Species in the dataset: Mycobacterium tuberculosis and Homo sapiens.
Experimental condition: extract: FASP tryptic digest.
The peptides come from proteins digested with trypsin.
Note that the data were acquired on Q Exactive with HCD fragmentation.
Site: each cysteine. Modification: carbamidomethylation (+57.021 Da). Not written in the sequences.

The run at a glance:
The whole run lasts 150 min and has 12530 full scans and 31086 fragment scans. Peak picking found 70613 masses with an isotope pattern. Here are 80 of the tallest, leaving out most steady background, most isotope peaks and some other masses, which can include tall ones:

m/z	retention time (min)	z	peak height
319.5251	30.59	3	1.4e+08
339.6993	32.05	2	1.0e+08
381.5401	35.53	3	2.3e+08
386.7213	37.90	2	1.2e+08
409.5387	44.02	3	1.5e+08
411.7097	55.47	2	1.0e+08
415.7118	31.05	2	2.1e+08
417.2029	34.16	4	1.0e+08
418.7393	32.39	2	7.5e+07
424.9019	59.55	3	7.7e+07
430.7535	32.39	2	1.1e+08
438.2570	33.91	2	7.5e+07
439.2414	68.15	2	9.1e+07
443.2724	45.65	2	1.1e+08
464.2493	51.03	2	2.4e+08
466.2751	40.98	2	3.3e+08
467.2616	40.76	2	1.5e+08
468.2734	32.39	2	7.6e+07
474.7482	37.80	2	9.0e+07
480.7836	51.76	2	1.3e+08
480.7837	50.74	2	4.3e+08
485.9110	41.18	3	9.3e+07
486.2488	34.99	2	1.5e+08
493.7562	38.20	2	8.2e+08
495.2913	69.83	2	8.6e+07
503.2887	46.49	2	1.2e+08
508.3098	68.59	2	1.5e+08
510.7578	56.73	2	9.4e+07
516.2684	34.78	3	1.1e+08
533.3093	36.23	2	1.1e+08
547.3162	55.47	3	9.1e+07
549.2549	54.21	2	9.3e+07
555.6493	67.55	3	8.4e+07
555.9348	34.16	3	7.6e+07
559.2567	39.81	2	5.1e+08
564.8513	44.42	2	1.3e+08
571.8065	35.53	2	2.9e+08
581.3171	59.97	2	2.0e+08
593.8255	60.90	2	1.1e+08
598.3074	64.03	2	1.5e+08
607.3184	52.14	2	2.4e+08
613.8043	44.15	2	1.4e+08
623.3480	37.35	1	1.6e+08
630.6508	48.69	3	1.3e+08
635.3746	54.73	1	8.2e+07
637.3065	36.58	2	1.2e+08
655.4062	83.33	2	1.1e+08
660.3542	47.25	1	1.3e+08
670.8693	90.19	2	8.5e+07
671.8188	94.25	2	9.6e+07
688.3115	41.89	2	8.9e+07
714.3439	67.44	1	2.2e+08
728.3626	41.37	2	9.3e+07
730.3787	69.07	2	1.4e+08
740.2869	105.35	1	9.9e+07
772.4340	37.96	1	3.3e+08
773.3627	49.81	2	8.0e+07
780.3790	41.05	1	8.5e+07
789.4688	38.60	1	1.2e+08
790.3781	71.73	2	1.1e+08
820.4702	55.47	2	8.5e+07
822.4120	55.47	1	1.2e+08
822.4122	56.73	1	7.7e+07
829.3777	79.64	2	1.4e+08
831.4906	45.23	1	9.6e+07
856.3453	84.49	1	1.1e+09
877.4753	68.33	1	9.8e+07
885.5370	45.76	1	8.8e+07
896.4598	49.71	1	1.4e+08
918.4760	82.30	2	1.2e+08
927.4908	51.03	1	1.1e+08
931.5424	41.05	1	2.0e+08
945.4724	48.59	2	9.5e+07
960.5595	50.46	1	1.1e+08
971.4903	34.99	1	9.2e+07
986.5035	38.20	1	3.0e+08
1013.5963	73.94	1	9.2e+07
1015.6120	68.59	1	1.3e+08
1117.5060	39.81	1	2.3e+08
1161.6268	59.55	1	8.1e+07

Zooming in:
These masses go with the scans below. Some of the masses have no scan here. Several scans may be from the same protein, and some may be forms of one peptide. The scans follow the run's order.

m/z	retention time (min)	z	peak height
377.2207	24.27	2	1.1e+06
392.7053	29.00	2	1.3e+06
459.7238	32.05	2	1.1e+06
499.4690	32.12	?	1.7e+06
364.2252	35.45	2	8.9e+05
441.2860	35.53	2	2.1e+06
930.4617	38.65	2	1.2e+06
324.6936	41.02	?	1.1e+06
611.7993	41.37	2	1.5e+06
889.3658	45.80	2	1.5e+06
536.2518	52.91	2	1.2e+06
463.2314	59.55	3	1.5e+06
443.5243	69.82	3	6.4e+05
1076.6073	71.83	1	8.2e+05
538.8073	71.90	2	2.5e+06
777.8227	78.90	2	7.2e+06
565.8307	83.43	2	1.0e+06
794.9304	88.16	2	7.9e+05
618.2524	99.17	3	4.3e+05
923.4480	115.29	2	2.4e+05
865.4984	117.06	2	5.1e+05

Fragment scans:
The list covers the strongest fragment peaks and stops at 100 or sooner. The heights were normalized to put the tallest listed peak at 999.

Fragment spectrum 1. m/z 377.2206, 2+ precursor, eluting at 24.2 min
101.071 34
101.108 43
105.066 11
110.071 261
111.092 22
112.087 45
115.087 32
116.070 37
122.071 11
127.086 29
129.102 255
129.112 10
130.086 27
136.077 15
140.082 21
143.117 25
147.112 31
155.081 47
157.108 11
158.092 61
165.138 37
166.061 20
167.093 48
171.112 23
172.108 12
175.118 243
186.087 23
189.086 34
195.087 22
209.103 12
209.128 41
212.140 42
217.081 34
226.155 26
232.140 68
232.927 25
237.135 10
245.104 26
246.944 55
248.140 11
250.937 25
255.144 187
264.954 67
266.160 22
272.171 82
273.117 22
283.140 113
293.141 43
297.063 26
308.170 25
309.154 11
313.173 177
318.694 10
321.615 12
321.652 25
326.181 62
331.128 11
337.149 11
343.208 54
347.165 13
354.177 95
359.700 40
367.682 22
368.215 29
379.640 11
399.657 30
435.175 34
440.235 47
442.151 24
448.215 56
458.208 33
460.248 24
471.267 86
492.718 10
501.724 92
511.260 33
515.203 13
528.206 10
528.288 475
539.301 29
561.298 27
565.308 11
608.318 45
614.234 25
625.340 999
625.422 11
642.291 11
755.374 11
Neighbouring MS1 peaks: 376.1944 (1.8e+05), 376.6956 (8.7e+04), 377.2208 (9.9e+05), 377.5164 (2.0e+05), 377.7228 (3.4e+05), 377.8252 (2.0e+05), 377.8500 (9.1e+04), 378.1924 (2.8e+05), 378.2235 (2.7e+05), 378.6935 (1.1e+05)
Call: KPGAQPR
ID confidence: probable
Other candidates: KPGQAPR [unlikely]
The peaks leave doubt about the order of one residue pair.
Explained peaks (first sequence): 175.118 y(1), 272.171 y(2), 471.267 y(4), 528.288 y(5), 625.340 y(6), 313.173 y(6) 2+, 226.155 b(2), 157.108 y(1)-H2O, 158.092 y(1)-NH3, 255.144 y(2)-NH3, 511.260 y(5)-NH3, 608.318 y(6)-NH3, 209.128 b(2)-NH3, 101.108 a(1), 368.215 p-H2O 2+, 127.086 internal-PG-CO, 155.081 internal-PG, 354.177 internal-PGAQ, 101.071 Q immonium, 112.087 R-NH3 immonium, 129.112 R immonium

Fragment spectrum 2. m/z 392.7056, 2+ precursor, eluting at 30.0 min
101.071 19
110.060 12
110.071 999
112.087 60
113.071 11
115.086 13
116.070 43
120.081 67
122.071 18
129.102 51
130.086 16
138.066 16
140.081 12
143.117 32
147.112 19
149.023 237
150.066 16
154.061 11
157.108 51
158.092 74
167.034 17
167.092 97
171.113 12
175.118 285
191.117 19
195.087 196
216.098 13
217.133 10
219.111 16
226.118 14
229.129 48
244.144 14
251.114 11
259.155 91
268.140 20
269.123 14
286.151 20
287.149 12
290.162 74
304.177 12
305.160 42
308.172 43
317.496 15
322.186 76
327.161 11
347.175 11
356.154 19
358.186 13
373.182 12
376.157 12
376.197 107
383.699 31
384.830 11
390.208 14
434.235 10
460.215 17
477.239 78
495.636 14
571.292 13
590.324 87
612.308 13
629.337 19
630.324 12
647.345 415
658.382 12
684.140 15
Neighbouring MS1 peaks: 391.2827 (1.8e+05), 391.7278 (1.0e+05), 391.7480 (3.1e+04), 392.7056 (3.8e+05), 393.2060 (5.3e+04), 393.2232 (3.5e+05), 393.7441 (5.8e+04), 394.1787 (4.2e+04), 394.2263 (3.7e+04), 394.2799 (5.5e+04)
Call: HGISSQR
ID confidence: confident
Explained peaks: 175.118 y(1), 390.208 y(3), 477.239 y(4), 590.324 y(5), 647.345 y(6), 195.087 b(2), 308.172 b(3), 157.108 y(1)-H2O, 158.092 y(1)-NH3, 286.151 y(2)-NH3, 373.182 y(3)-NH3, 460.215 y(4)-NH3, 287.149 y(5)-NH3 2+, 629.337 y(6)-H2O, 630.324 y(6)-NH3, 290.162 b(3)-H2O, 167.092 a(2), 383.699 p-H2O 2+, 143.117 internal-GI-CO, 171.113 internal-GI, 216.098 internal-SQ, 101.071 Q immonium, 110.071 H immonium, 112.087 R-NH3 immonium

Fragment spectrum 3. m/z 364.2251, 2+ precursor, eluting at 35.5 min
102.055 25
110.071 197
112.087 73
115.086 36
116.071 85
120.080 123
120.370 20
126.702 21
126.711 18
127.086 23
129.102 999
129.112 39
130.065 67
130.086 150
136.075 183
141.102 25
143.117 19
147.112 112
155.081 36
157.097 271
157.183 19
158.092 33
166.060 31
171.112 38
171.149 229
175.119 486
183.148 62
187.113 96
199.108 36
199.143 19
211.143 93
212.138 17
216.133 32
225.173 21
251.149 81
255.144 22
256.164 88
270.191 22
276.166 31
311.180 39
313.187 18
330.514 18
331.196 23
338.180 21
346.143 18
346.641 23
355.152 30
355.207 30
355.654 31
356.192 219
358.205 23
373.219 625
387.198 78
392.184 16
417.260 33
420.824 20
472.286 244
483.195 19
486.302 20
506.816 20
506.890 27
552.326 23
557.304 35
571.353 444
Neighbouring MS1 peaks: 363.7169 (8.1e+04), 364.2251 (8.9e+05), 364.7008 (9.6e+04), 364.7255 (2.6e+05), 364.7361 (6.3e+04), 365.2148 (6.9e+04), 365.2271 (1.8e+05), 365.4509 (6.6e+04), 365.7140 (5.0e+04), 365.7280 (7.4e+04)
Call: GVVVPTR
ID confidence: confident
Explained peaks: 175.119 y(1), 276.166 y(2), 373.219 y(3), 472.286 y(4), 571.353 y(5), 157.097 b(2), 256.164 b(3), 158.092 y(1)-NH3, 355.207 y(3)-H2O, 356.192 y(3)-NH3, 129.102 a(2), 171.112 internal-PT-CO, 171.149 internal-VV-CO, 199.108 internal-PT, 199.143 internal-VV, 112.087 R-NH3 immonium, 129.112 R immonium

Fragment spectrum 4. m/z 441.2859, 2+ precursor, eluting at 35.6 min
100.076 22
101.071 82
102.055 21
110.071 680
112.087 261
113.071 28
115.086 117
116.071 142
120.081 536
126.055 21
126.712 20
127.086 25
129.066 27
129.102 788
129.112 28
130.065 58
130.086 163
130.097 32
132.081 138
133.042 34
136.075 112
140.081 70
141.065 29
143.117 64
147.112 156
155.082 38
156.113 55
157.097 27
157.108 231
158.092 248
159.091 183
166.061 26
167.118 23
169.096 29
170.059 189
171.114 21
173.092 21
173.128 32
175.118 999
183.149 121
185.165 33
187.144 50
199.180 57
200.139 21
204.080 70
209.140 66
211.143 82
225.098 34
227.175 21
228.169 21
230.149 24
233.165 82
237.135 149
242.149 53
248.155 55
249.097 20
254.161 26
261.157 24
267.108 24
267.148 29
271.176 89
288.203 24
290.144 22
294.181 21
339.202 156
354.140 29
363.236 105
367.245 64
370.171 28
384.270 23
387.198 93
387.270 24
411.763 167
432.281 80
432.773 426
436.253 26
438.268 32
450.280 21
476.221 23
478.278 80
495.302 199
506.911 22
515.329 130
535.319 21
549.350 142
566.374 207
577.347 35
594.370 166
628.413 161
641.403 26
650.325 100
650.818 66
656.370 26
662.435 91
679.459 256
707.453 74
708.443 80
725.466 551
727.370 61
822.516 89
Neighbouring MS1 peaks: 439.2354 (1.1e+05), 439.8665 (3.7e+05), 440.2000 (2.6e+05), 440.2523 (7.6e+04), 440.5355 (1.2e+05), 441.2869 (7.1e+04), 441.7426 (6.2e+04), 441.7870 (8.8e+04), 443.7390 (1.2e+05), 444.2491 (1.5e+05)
Call: RPLQVLR
ID confidence: confident
Explained peaks: 175.118 y(1), 288.203 y(2), 387.270 y(3), 515.329 y(4), 628.413 y(5), 725.466 y(6), 363.236 y(6) 2+, 254.161 b(2), 367.245 b(3), 495.302 b(4), 248.155 b(4) 2+, 594.370 b(5), 707.453 b(6), 157.108 y(1)-H2O, 158.092 y(1)-NH3, 271.176 y(2)-NH3, 708.443 y(6)-NH3, 237.135 b(2)-NH3, 478.278 b(4)-NH3, 577.347 b(5)-NH3, 129.112 a(1), 566.374 a(5), 679.459 a(6), 432.281 p-H2O 2+, 432.773 p-NH3 2+, 339.202 internal-PLQ, 438.268 internal-PLQV, 101.071 Q immonium, 112.087 R-NH3 immonium

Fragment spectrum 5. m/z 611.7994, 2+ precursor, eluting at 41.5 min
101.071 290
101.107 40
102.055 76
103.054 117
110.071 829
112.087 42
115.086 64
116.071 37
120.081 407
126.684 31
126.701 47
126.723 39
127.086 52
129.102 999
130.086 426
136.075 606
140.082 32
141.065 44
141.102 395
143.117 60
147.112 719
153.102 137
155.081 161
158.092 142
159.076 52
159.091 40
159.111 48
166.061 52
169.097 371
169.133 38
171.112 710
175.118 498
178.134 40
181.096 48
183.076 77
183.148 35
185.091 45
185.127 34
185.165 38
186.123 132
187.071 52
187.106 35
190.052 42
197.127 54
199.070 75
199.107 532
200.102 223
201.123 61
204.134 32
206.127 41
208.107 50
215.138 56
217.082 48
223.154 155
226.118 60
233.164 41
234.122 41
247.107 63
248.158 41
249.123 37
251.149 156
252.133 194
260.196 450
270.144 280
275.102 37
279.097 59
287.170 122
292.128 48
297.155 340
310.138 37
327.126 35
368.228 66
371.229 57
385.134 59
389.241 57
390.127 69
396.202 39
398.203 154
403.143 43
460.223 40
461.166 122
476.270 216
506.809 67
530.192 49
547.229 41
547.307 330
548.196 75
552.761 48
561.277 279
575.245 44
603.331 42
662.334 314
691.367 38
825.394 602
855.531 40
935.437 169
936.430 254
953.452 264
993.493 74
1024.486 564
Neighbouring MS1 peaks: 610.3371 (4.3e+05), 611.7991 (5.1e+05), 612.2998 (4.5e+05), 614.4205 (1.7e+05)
Call: TPAQYDASELK
ID confidence: confident
Explained peaks: 147.112 y(1), 260.196 y(2), 389.241 y(3), 476.270 y(4), 547.307 y(5), 662.334 y(6), 825.394 y(7), 953.452 y(8), 1024.486 y(9), 199.107 b(2), 270.144 b(3), 398.203 b(4), 129.102 y(1)-H2O, 130.086 y(1)-NH3, 371.229 y(3)-H2O, 935.437 y(8)-H2O, 936.430 y(8)-NH3, 552.761 y(10)-NH3 2+, 181.096 b(2)-H2O, 252.133 b(3)-H2O, 171.112 a(2), 141.065 internal-AS-H2O, 141.102 internal-PA-CO, 159.076 internal-AS, 169.097 internal-PA, 187.071 internal-DA, 199.070 internal-SE-H2O, 200.102 internal-AQ, 217.082 internal-SE, 279.097 internal-YD, 292.128 internal-QY, 297.155 internal-PAQ, 403.143 internal-DASE, 575.245 internal-PAQYD, 101.071 Q immonium, 101.107 K immonium, 102.055 E immonium, 136.075 Y immonium

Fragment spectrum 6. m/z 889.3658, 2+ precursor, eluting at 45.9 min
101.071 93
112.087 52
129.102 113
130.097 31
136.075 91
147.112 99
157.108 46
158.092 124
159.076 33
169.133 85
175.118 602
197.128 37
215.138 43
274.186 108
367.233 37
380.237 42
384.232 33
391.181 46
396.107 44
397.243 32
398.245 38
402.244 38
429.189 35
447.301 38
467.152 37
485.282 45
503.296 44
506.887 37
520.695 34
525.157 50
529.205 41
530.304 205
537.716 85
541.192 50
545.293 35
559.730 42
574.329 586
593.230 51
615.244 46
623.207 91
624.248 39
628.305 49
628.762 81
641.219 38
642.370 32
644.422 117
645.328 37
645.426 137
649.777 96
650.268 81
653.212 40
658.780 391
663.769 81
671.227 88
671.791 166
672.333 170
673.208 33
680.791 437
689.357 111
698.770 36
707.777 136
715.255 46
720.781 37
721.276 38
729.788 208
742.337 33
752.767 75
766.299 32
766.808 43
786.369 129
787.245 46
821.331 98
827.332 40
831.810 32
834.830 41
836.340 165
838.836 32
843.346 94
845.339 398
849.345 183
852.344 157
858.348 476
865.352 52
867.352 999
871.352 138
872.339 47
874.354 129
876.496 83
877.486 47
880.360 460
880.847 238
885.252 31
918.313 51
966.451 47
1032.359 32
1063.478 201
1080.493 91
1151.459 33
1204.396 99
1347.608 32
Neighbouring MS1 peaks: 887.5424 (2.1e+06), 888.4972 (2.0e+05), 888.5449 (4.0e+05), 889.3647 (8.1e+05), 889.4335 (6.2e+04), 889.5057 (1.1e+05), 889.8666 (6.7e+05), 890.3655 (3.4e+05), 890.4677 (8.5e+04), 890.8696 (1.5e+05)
Call: unknown

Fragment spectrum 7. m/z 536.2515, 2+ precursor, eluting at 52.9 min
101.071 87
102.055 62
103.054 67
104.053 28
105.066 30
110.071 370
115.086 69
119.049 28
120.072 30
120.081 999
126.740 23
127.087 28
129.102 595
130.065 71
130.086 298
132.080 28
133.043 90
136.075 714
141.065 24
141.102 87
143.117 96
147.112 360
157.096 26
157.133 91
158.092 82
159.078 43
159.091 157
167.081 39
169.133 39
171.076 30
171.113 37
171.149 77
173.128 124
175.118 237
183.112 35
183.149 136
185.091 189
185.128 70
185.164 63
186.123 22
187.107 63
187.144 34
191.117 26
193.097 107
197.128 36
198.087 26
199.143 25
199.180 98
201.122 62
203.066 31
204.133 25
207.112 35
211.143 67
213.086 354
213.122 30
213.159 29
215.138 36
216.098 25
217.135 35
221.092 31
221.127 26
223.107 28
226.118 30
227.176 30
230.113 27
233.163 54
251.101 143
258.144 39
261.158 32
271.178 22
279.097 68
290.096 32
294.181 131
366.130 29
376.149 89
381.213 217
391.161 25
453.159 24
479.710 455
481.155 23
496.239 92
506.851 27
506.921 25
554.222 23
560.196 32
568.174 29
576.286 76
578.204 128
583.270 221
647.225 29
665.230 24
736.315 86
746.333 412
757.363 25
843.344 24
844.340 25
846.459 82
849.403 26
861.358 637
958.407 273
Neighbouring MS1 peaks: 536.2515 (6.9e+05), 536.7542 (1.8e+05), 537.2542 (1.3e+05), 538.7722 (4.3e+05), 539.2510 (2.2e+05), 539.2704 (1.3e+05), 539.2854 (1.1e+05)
Call: IPDYSDSFK
ID confidence: confident
Explained peaks: 147.112 y(1), 294.181 y(2), 381.213 y(3), 496.239 y(4), 583.270 y(5), 746.333 y(6), 861.358 y(7), 958.407 y(8), 479.710 y(8) 2+, 211.143 b(2), 129.102 y(1)-H2O, 130.086 y(1)-NH3, 843.344 y(7)-H2O, 844.340 y(7)-NH3, 183.149 a(2), 185.091 internal-PD-CO, 203.066 internal-SD, 213.086 internal-PD, 223.107 internal-YS-CO, 251.101 internal-YS, 279.097 internal-DY, 290.096 internal-SDS, 366.130 internal-DYS, 376.149 internal-PDY, 453.159 internal-YSDS, 481.155 internal-DYSD, 578.204 internal-PDYSD, 120.081 F immonium, 136.075 Y immonium

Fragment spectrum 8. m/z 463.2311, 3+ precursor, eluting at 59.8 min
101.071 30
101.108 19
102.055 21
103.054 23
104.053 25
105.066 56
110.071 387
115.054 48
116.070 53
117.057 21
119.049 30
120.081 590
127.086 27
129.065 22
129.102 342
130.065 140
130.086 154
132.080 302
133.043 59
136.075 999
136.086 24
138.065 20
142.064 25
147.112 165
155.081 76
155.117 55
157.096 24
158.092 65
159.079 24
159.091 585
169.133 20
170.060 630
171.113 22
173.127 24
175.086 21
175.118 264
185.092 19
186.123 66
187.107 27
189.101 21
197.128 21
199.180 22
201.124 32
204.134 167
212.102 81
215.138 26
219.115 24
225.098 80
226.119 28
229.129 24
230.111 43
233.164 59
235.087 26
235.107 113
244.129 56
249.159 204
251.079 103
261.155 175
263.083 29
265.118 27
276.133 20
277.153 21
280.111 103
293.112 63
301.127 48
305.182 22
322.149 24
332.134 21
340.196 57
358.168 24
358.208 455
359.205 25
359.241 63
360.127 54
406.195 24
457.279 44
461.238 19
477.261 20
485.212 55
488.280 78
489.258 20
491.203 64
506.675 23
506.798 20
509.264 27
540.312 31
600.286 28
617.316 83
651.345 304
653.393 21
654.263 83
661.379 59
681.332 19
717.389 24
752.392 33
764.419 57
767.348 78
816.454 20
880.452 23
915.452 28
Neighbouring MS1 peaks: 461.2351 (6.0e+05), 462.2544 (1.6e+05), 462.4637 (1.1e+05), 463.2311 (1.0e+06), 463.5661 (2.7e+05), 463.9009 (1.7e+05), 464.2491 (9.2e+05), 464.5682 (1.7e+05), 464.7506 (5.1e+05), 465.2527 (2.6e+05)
Call: WPSHYLM[Oxidation]VPGGK
ID confidence: confident
Explained peaks: 147.112 y(1), 204.134 y(2), 261.155 y(3), 358.208 y(4), 457.279 y(5), 717.389 y(7), 359.205 y(7) 2+, 880.452 y(8), 509.264 y(9) 2+, 129.102 y(1)-H2O, 130.086 y(1)-NH3, 186.123 y(2)-H2O, 187.107 y(2)-NH3, 244.129 y(3)-NH3, 340.196 y(4)-H2O, 540.312 y(6)-CH4SO, 653.393 y(7)-CH4SO, 816.454 y(8)-CH4SO, 477.261 y(9)-CH4SO 2+, 212.102 internal-PGG, 322.149 internal-PSH, 485.212 internal-PSHY, 101.108 K immonium, 104.053 M immonium, 110.071 H immonium, 136.075 Y immonium, 159.091 W immonium

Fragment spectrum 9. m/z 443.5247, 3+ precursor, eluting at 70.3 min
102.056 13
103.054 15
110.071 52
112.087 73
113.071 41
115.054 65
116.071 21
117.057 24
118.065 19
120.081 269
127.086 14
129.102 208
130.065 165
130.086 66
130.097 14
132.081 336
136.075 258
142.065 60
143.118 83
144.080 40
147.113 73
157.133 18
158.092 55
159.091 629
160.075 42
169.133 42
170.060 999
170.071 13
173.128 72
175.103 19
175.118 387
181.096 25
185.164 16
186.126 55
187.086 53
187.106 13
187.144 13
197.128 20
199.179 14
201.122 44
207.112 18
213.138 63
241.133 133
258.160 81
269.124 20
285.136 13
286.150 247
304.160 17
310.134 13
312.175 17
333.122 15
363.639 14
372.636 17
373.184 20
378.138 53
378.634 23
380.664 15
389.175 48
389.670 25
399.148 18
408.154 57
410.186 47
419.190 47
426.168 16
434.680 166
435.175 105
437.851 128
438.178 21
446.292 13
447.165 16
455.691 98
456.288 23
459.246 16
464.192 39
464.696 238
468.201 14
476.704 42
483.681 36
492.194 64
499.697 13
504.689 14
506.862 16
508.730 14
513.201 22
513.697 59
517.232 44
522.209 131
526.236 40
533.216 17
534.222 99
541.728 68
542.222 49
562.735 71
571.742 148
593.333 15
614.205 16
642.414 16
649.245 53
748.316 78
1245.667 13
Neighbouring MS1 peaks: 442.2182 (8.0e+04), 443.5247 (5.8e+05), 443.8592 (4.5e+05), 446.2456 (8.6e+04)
Call: WVDIALECER and a calcium ion in place of two protons (+37.947 Da), position not fixed by the fragments
ID confidence: probable
Explained peaks: 175.118 y(1), 304.160 y(2), 464.192 y(3), 372.636 y(5) 2+, 408.154 y(6) 2+, 464.696 y(7) 2+, 310.134 y(7) 3+, 522.209 y(8) 2+, 571.742 y(9) 2+, 158.092 y(1)-NH3, 286.150 y(2)-H2O, 447.165 y(3)-NH3, 399.148 y(6)-H2O 2+, 455.691 y(7)-H2O 2+, 513.201 y(8)-H2O 2+, 513.697 y(8)-NH3 2+, 562.735 y(9)-H2O 2+, 258.160 a(2), 373.184 a(3), 437.851 p-NH3 3+, 102.056 E immonium, 112.087 R-NH3 immonium, 159.091 W immonium

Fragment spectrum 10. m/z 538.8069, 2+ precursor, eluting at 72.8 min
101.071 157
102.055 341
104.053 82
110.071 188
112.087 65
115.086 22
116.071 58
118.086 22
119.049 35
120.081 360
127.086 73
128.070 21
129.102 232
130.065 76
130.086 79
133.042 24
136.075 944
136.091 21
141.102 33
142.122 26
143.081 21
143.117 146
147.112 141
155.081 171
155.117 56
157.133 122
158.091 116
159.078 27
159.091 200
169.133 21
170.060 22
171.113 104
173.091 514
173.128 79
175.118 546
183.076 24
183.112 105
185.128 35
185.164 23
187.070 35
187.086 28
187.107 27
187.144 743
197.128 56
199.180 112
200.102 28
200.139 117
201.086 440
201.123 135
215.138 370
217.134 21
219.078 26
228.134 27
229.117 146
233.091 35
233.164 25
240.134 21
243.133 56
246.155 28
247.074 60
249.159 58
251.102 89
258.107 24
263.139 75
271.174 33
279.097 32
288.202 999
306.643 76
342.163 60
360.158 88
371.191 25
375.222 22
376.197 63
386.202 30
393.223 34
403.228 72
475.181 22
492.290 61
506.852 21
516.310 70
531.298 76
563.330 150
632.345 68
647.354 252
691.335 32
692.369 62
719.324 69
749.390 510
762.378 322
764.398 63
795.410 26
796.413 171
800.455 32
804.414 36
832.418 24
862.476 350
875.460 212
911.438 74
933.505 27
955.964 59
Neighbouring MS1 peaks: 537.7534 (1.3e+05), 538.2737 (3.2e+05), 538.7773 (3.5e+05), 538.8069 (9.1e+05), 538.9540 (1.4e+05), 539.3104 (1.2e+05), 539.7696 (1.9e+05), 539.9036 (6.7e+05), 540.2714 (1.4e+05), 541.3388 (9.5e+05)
Call: TLIGEAVFAR
ID confidence: confident
Explained peaks: 175.118 y(1), 246.155 y(2), 393.223 y(3), 492.290 y(4), 563.330 y(5), 692.369 y(6), 749.390 y(7), 862.476 y(8), 215.138 b(2), 158.091 y(1)-NH3, 376.197 y(3)-NH3, 197.128 b(2)-H2O, 187.144 a(2), 258.107 internal-GEA, 371.191 internal-IGEA, 102.055 E immonium, 112.087 R-NH3 immonium, 120.081 F immonium

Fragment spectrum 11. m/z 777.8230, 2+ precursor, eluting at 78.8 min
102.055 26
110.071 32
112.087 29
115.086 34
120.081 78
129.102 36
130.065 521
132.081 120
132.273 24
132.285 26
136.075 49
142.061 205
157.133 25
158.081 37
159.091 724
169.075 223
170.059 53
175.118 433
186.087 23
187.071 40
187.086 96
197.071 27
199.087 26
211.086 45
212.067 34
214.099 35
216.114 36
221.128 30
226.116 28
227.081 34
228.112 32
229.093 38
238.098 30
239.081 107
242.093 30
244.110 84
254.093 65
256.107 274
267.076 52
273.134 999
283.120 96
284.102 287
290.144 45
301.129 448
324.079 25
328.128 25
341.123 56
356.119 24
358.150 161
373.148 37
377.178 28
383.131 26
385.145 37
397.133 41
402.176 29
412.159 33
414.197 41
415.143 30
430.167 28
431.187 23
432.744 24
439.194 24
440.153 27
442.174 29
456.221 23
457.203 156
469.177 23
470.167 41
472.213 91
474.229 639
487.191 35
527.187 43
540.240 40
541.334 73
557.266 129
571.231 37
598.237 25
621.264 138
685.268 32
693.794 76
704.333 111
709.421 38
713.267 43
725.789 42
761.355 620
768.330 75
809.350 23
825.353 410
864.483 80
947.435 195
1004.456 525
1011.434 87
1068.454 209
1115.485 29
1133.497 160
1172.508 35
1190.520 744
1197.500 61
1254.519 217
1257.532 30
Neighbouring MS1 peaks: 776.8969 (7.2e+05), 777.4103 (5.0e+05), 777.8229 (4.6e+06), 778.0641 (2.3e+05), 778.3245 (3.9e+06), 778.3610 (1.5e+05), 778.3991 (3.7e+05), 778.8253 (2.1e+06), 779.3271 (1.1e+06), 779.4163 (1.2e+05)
Call: NWGEGWGFM[Oxidation]PSDR
ID confidence: confident
Explained peaks: 175.118 y(1), 290.144 y(2), 377.178 y(3), 474.229 y(4), 621.264 y(5), 768.330 y(6), 825.353 y(7), 1011.434 y(8), 1068.454 y(9), 1197.500 y(10), 1254.519 y(11), 301.129 b(2), 358.150 b(3), 487.191 b(4), 456.221 y(4)-H2O, 457.203 y(4)-NH3, 557.266 y(5)-CH4SO, 704.333 y(6)-CH4SO, 761.355 y(7)-CH4SO, 947.435 y(8)-CH4SO, 1004.456 y(9)-CH4SO, 1133.497 y(10)-CH4SO, 1190.520 y(11)-CH4SO, 283.120 b(2)-H2O, 284.102 b(2)-NH3, 341.123 b(3)-NH3, 469.177 b(4)-H2O, 470.167 b(4)-NH3, 527.187 b(5)-NH3, 713.267 b(6)-NH3, 273.134 a(2), 187.071 internal-GE, 373.148 internal-WGE, 102.055 E immonium, 112.087 R-NH3 immonium, 120.081 F immonium, 159.091 W immonium

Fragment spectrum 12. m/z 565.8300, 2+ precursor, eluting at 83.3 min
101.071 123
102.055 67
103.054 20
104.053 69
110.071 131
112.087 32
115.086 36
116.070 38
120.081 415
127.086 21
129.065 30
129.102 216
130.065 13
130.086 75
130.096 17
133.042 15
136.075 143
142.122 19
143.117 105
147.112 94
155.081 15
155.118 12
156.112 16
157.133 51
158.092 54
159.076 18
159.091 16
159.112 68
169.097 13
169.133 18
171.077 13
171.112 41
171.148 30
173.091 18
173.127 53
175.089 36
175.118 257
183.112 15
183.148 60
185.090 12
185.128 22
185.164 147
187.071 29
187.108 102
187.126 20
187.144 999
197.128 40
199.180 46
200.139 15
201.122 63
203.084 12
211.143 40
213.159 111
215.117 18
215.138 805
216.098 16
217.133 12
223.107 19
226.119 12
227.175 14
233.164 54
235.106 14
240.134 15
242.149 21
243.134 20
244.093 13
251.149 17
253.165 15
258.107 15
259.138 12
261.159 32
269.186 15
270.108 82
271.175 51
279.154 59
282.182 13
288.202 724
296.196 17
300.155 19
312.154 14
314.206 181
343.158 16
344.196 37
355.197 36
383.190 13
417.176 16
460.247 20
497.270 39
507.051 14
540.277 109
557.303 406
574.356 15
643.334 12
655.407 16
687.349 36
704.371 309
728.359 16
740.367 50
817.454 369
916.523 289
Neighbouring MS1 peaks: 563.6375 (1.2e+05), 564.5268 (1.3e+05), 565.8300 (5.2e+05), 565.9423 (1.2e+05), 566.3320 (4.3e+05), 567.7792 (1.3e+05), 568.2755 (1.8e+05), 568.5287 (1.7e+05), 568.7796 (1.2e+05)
Call: TLVLFPGDLR
ID confidence: confident
Explained peaks: 175.118 y(1), 288.202 y(2), 460.247 y(4), 557.303 y(5), 279.154 y(5) 2+, 704.371 y(6), 817.454 y(7), 916.523 y(8), 215.138 b(2), 314.206 b(3), 574.356 b(5), 158.092 y(1)-NH3, 271.175 y(2)-NH3, 540.277 y(5)-NH3, 687.349 y(6)-NH3, 197.128 b(2)-H2O, 296.196 b(3)-H2O, 187.144 a(2), 127.086 internal-PG-CO, 155.081 internal-PG, 185.164 internal-LV-CO, 213.159 internal-LV, 233.164 internal-LF-CO, 261.159 internal-LF, 270.108 internal-PGD, 383.190 internal-PGDL, 417.176 internal-FPGD, 112.087 R-NH3 immonium, 120.081 F immonium

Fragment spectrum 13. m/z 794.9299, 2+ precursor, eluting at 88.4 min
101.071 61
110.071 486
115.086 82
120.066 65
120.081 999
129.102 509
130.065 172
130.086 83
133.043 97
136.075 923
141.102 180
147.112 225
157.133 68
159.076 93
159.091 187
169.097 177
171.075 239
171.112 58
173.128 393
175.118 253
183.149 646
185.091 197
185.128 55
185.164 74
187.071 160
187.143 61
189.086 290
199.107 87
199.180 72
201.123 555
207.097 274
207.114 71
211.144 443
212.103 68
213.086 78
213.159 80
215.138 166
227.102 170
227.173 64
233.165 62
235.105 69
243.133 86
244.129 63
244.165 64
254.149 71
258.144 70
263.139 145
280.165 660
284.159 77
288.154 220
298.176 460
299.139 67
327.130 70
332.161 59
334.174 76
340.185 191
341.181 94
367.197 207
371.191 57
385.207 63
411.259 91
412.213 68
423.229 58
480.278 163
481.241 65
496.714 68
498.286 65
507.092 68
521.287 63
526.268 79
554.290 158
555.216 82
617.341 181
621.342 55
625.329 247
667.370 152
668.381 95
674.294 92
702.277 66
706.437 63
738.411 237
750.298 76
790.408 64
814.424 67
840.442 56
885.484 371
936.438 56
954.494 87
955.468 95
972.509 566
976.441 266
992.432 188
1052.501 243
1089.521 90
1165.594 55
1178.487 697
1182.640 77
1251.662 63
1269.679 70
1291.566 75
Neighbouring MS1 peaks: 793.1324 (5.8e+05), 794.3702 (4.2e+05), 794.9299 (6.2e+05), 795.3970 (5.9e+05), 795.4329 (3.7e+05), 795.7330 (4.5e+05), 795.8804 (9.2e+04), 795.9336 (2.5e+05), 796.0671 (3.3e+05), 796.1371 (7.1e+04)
Call: APDKNVIFSPLSIST
ID confidence: confident
Explained peaks: 120.066 y(1), 207.097 y(2), 617.341 y(6), 169.097 b(2), 412.213 b(4), 526.268 b(5), 625.329 b(6), 738.411 b(7), 885.484 b(8), 972.509 b(9), 1182.640 b(11), 1269.679 b(12), 189.086 y(2)-H2O, 954.494 b(9)-H2O, 1251.662 b(12)-H2O, 141.102 a(2), 280.165 internal-SPL-H2O, 288.154 internal-SIS, 298.176 internal-SPL, 332.161 internal-FSP, 341.181 internal-PDK, 385.207 internal-SPLS, 411.259 internal-PLSI, 498.286 internal-PLSIS, 554.290 internal-PDKNV, 667.370 internal-PDKNVI, 120.081 F immonium

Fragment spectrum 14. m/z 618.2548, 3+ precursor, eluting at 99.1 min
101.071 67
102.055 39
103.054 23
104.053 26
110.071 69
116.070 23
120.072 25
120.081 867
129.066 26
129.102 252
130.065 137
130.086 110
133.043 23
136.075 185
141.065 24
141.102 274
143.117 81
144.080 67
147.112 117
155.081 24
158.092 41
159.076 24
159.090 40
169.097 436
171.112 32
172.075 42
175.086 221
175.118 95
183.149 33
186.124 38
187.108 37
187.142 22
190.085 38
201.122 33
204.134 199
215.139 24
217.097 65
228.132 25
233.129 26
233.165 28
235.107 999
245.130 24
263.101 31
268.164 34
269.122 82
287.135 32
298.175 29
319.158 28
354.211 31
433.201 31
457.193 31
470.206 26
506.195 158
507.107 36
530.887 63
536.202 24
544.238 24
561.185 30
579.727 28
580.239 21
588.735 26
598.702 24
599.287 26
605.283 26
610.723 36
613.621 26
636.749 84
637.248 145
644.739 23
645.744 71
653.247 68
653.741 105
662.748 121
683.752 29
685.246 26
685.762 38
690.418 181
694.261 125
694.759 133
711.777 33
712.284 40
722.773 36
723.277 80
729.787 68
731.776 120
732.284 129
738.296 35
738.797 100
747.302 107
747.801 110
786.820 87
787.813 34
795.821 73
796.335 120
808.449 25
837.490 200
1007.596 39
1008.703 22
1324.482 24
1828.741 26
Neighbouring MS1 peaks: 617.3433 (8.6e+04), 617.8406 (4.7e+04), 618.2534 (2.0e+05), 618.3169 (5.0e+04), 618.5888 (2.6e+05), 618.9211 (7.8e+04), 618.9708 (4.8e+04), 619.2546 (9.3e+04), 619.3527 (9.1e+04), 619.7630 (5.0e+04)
Call: DFPAVPYSGWDFNDGK, carrying a potassium ion in place of a proton (+37.956 Da) at an undetermined site
ID confidence: possible
Explained peaks: 147.112 y(1), 204.134 y(2), 319.158 y(3), 433.201 y(4), 711.777 y(12) 2+, 747.302 y(13) 2+, 795.821 y(14) 2+, 530.887 y(14) 3+, 263.101 b(2), 129.102 y(1)-H2O, 130.086 y(1)-NH3, 186.124 y(2)-H2O, 187.108 y(2)-NH3, 653.247 y(11)-H2O 2+, 653.741 y(11)-NH3 2+, 738.296 y(13)-H2O 2+, 738.797 y(13)-NH3 2+, 786.820 y(14)-H2O 2+, 235.107 a(2), 268.164 internal-PAV, 120.081 F immonium, 136.075 Y immonium, 159.090 W immonium, 712.284 y(12) 2+ isotope, 747.801 y(13) 2+ isotope

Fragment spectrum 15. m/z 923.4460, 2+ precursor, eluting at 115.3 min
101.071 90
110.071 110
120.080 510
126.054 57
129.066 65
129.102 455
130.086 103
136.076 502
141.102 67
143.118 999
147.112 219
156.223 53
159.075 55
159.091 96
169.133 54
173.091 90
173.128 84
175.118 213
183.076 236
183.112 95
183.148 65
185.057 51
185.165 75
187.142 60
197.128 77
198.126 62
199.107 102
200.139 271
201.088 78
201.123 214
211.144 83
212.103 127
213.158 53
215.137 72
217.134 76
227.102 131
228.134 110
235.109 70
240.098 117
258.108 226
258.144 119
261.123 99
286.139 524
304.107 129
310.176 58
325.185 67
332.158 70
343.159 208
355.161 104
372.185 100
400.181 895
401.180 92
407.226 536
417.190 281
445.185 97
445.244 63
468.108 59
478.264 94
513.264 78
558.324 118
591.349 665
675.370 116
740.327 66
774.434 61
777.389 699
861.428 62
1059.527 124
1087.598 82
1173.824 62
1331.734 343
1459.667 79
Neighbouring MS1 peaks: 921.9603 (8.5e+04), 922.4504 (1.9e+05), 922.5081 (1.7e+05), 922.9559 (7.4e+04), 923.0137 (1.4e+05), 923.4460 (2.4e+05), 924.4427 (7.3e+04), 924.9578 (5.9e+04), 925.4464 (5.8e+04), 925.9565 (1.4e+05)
Call: unknown

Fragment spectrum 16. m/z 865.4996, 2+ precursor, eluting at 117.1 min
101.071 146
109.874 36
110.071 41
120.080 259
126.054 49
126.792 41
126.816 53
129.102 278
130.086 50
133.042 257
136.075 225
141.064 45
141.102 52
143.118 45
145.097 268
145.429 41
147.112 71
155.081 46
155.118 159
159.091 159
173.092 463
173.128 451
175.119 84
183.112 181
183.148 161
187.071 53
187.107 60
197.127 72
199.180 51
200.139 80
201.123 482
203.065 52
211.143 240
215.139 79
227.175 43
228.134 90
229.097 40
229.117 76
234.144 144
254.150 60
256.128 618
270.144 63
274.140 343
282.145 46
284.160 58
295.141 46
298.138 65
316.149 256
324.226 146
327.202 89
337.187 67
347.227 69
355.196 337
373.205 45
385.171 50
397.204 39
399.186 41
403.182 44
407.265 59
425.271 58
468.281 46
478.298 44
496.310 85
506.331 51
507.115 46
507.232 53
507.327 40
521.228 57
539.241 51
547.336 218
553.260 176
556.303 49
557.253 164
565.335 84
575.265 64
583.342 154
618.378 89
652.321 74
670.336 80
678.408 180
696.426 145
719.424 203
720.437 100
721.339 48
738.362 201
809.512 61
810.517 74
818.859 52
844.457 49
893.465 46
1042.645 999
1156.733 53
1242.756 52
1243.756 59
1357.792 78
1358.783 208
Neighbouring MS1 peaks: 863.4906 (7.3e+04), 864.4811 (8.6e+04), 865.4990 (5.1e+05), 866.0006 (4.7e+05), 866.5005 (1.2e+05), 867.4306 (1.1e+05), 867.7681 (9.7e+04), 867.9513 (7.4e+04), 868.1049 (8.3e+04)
Call: TATVDSLPLITASILSK
ID confidence: confident
Explained peaks: 147.112 y(1), 234.144 y(2), 347.227 y(3), 547.336 y(5), 618.378 y(6), 719.424 y(7), 1042.645 y(10), 1242.756 y(12), 1357.792 y(13), 173.092 b(2), 274.140 b(3), 373.205 b(4), 575.265 b(6), 129.102 y(1)-H2O, 130.086 y(1)-NH3, 155.081 b(2)-H2O, 256.128 b(3)-H2O, 355.196 b(4)-H2O, 557.253 b(6)-H2O, 670.336 b(7)-H2O, 145.097 a(2), 298.138 internal-TVD-H2O, 316.149 internal-TVD, 324.226 internal-LPL, 403.182 internal-TVDS, 425.271 internal-PLIT, 496.310 internal-PLITA, 583.342 internal-PLITAS, 1243.756 y(12) isotope

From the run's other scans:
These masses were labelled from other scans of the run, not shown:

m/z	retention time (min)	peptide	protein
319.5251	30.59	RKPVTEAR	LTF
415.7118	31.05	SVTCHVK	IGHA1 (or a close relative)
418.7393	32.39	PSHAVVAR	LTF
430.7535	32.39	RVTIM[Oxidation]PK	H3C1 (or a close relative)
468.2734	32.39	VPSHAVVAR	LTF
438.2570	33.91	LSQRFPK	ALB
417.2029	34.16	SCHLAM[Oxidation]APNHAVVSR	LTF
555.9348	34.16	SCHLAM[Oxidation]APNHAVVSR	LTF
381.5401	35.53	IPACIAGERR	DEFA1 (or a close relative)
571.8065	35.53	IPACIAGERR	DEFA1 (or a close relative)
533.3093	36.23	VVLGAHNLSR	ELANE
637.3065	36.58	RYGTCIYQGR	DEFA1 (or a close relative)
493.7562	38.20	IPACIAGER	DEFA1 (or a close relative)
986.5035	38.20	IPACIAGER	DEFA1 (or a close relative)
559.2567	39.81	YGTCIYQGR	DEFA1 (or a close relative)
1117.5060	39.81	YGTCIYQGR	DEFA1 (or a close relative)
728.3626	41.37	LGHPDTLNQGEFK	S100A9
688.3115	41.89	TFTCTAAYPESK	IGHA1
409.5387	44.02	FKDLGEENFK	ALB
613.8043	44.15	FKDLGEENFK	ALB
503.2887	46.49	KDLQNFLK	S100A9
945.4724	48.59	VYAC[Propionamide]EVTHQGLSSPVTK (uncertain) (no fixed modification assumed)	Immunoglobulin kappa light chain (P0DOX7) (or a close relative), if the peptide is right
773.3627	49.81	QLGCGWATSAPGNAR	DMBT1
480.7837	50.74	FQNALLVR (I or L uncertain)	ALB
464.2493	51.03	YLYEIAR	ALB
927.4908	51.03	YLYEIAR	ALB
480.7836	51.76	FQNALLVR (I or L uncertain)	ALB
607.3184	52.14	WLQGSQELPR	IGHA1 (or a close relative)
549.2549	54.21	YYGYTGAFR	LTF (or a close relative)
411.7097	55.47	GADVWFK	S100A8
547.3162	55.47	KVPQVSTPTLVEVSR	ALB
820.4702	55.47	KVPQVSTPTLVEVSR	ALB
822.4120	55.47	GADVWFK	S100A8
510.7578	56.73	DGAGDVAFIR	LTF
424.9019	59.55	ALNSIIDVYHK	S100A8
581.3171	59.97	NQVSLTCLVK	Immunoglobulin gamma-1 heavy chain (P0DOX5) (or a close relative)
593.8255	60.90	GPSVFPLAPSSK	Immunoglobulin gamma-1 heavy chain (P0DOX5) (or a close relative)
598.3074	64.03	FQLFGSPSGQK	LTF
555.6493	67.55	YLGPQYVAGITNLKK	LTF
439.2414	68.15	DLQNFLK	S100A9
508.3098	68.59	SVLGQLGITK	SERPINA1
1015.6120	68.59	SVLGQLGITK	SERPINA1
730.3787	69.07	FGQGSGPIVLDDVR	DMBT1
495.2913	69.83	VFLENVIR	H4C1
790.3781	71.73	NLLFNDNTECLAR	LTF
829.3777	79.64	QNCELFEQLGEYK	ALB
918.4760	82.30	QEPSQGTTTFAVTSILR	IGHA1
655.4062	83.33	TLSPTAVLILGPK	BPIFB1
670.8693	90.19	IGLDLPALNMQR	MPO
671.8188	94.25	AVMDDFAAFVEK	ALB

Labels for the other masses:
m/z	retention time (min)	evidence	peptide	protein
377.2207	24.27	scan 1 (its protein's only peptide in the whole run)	KPGAQPR	TCF20 (rests on one peptide)
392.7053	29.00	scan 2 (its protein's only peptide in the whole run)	HGISSQR	TIGD5 (or a close relative) (rests on one peptide)
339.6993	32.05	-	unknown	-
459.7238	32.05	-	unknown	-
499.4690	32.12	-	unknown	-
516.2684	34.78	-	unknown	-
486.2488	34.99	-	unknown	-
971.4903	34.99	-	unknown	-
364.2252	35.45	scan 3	GVVVPTR	MMP9
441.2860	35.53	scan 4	RPLQVLR	CST4
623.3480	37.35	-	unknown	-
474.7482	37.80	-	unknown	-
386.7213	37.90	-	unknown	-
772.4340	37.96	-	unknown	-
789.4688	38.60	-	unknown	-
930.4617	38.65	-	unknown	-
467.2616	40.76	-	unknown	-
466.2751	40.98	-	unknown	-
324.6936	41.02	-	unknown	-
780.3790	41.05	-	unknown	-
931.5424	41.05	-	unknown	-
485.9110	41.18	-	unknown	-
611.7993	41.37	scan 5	TPAQYDASELK	ANXA2 (or a close relative)
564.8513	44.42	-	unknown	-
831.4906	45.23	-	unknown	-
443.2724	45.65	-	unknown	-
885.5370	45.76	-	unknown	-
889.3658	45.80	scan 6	unknown	-
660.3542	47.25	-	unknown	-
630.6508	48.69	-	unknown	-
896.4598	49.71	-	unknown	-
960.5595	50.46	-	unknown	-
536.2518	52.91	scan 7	IPDYSDSFK	BPI
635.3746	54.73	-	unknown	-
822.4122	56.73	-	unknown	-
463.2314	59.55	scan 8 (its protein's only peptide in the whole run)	WPSHYLM[Oxidation]VPGGK	PADI4 (rests on one peptide)
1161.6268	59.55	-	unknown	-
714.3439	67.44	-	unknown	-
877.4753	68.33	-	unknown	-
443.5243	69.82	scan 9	WVDIALECER + a calcium ion in place of two protons (+37.947 Da) (site open)	AMY1A (or a close relative)
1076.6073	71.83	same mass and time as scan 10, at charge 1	TLIGEAVFAR	PGD
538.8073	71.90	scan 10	TLIGEAVFAR	PGD
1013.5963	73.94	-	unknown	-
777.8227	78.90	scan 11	NWGEGWGFM[Oxidation]PSDR	AMY1A (or a close relative)
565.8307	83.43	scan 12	TLVLFPGDLR	MMP9
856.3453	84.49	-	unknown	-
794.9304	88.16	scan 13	APDKNVIFSPLSIST	SERPINA3
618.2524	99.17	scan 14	DFPAVPYSGWDFNDGK, carrying a potassium ion in place of a proton (+37.956 Da) at an undetermined site (only a guess)	AMY1A (or a close relative), if the peptide is right
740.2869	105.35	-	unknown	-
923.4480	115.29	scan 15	unknown	-
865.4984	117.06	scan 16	TATVDSLPLITASILSK	TYMP

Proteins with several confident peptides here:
- Scans 3 and 12: 2 peptides of Matrix metalloproteinase-9 (MMP9, P14780). These scans cover residues 27-36 and 215-221 of its 707 residues.
- Scans 9 and 11: 2 peptides of Alpha-amylase 1A (AMY1A, P0DUB6). These scans cover residues 36-45 and 294-306 of its 511 residues. Each could also come from a close relative. Scan 14 may belong here too.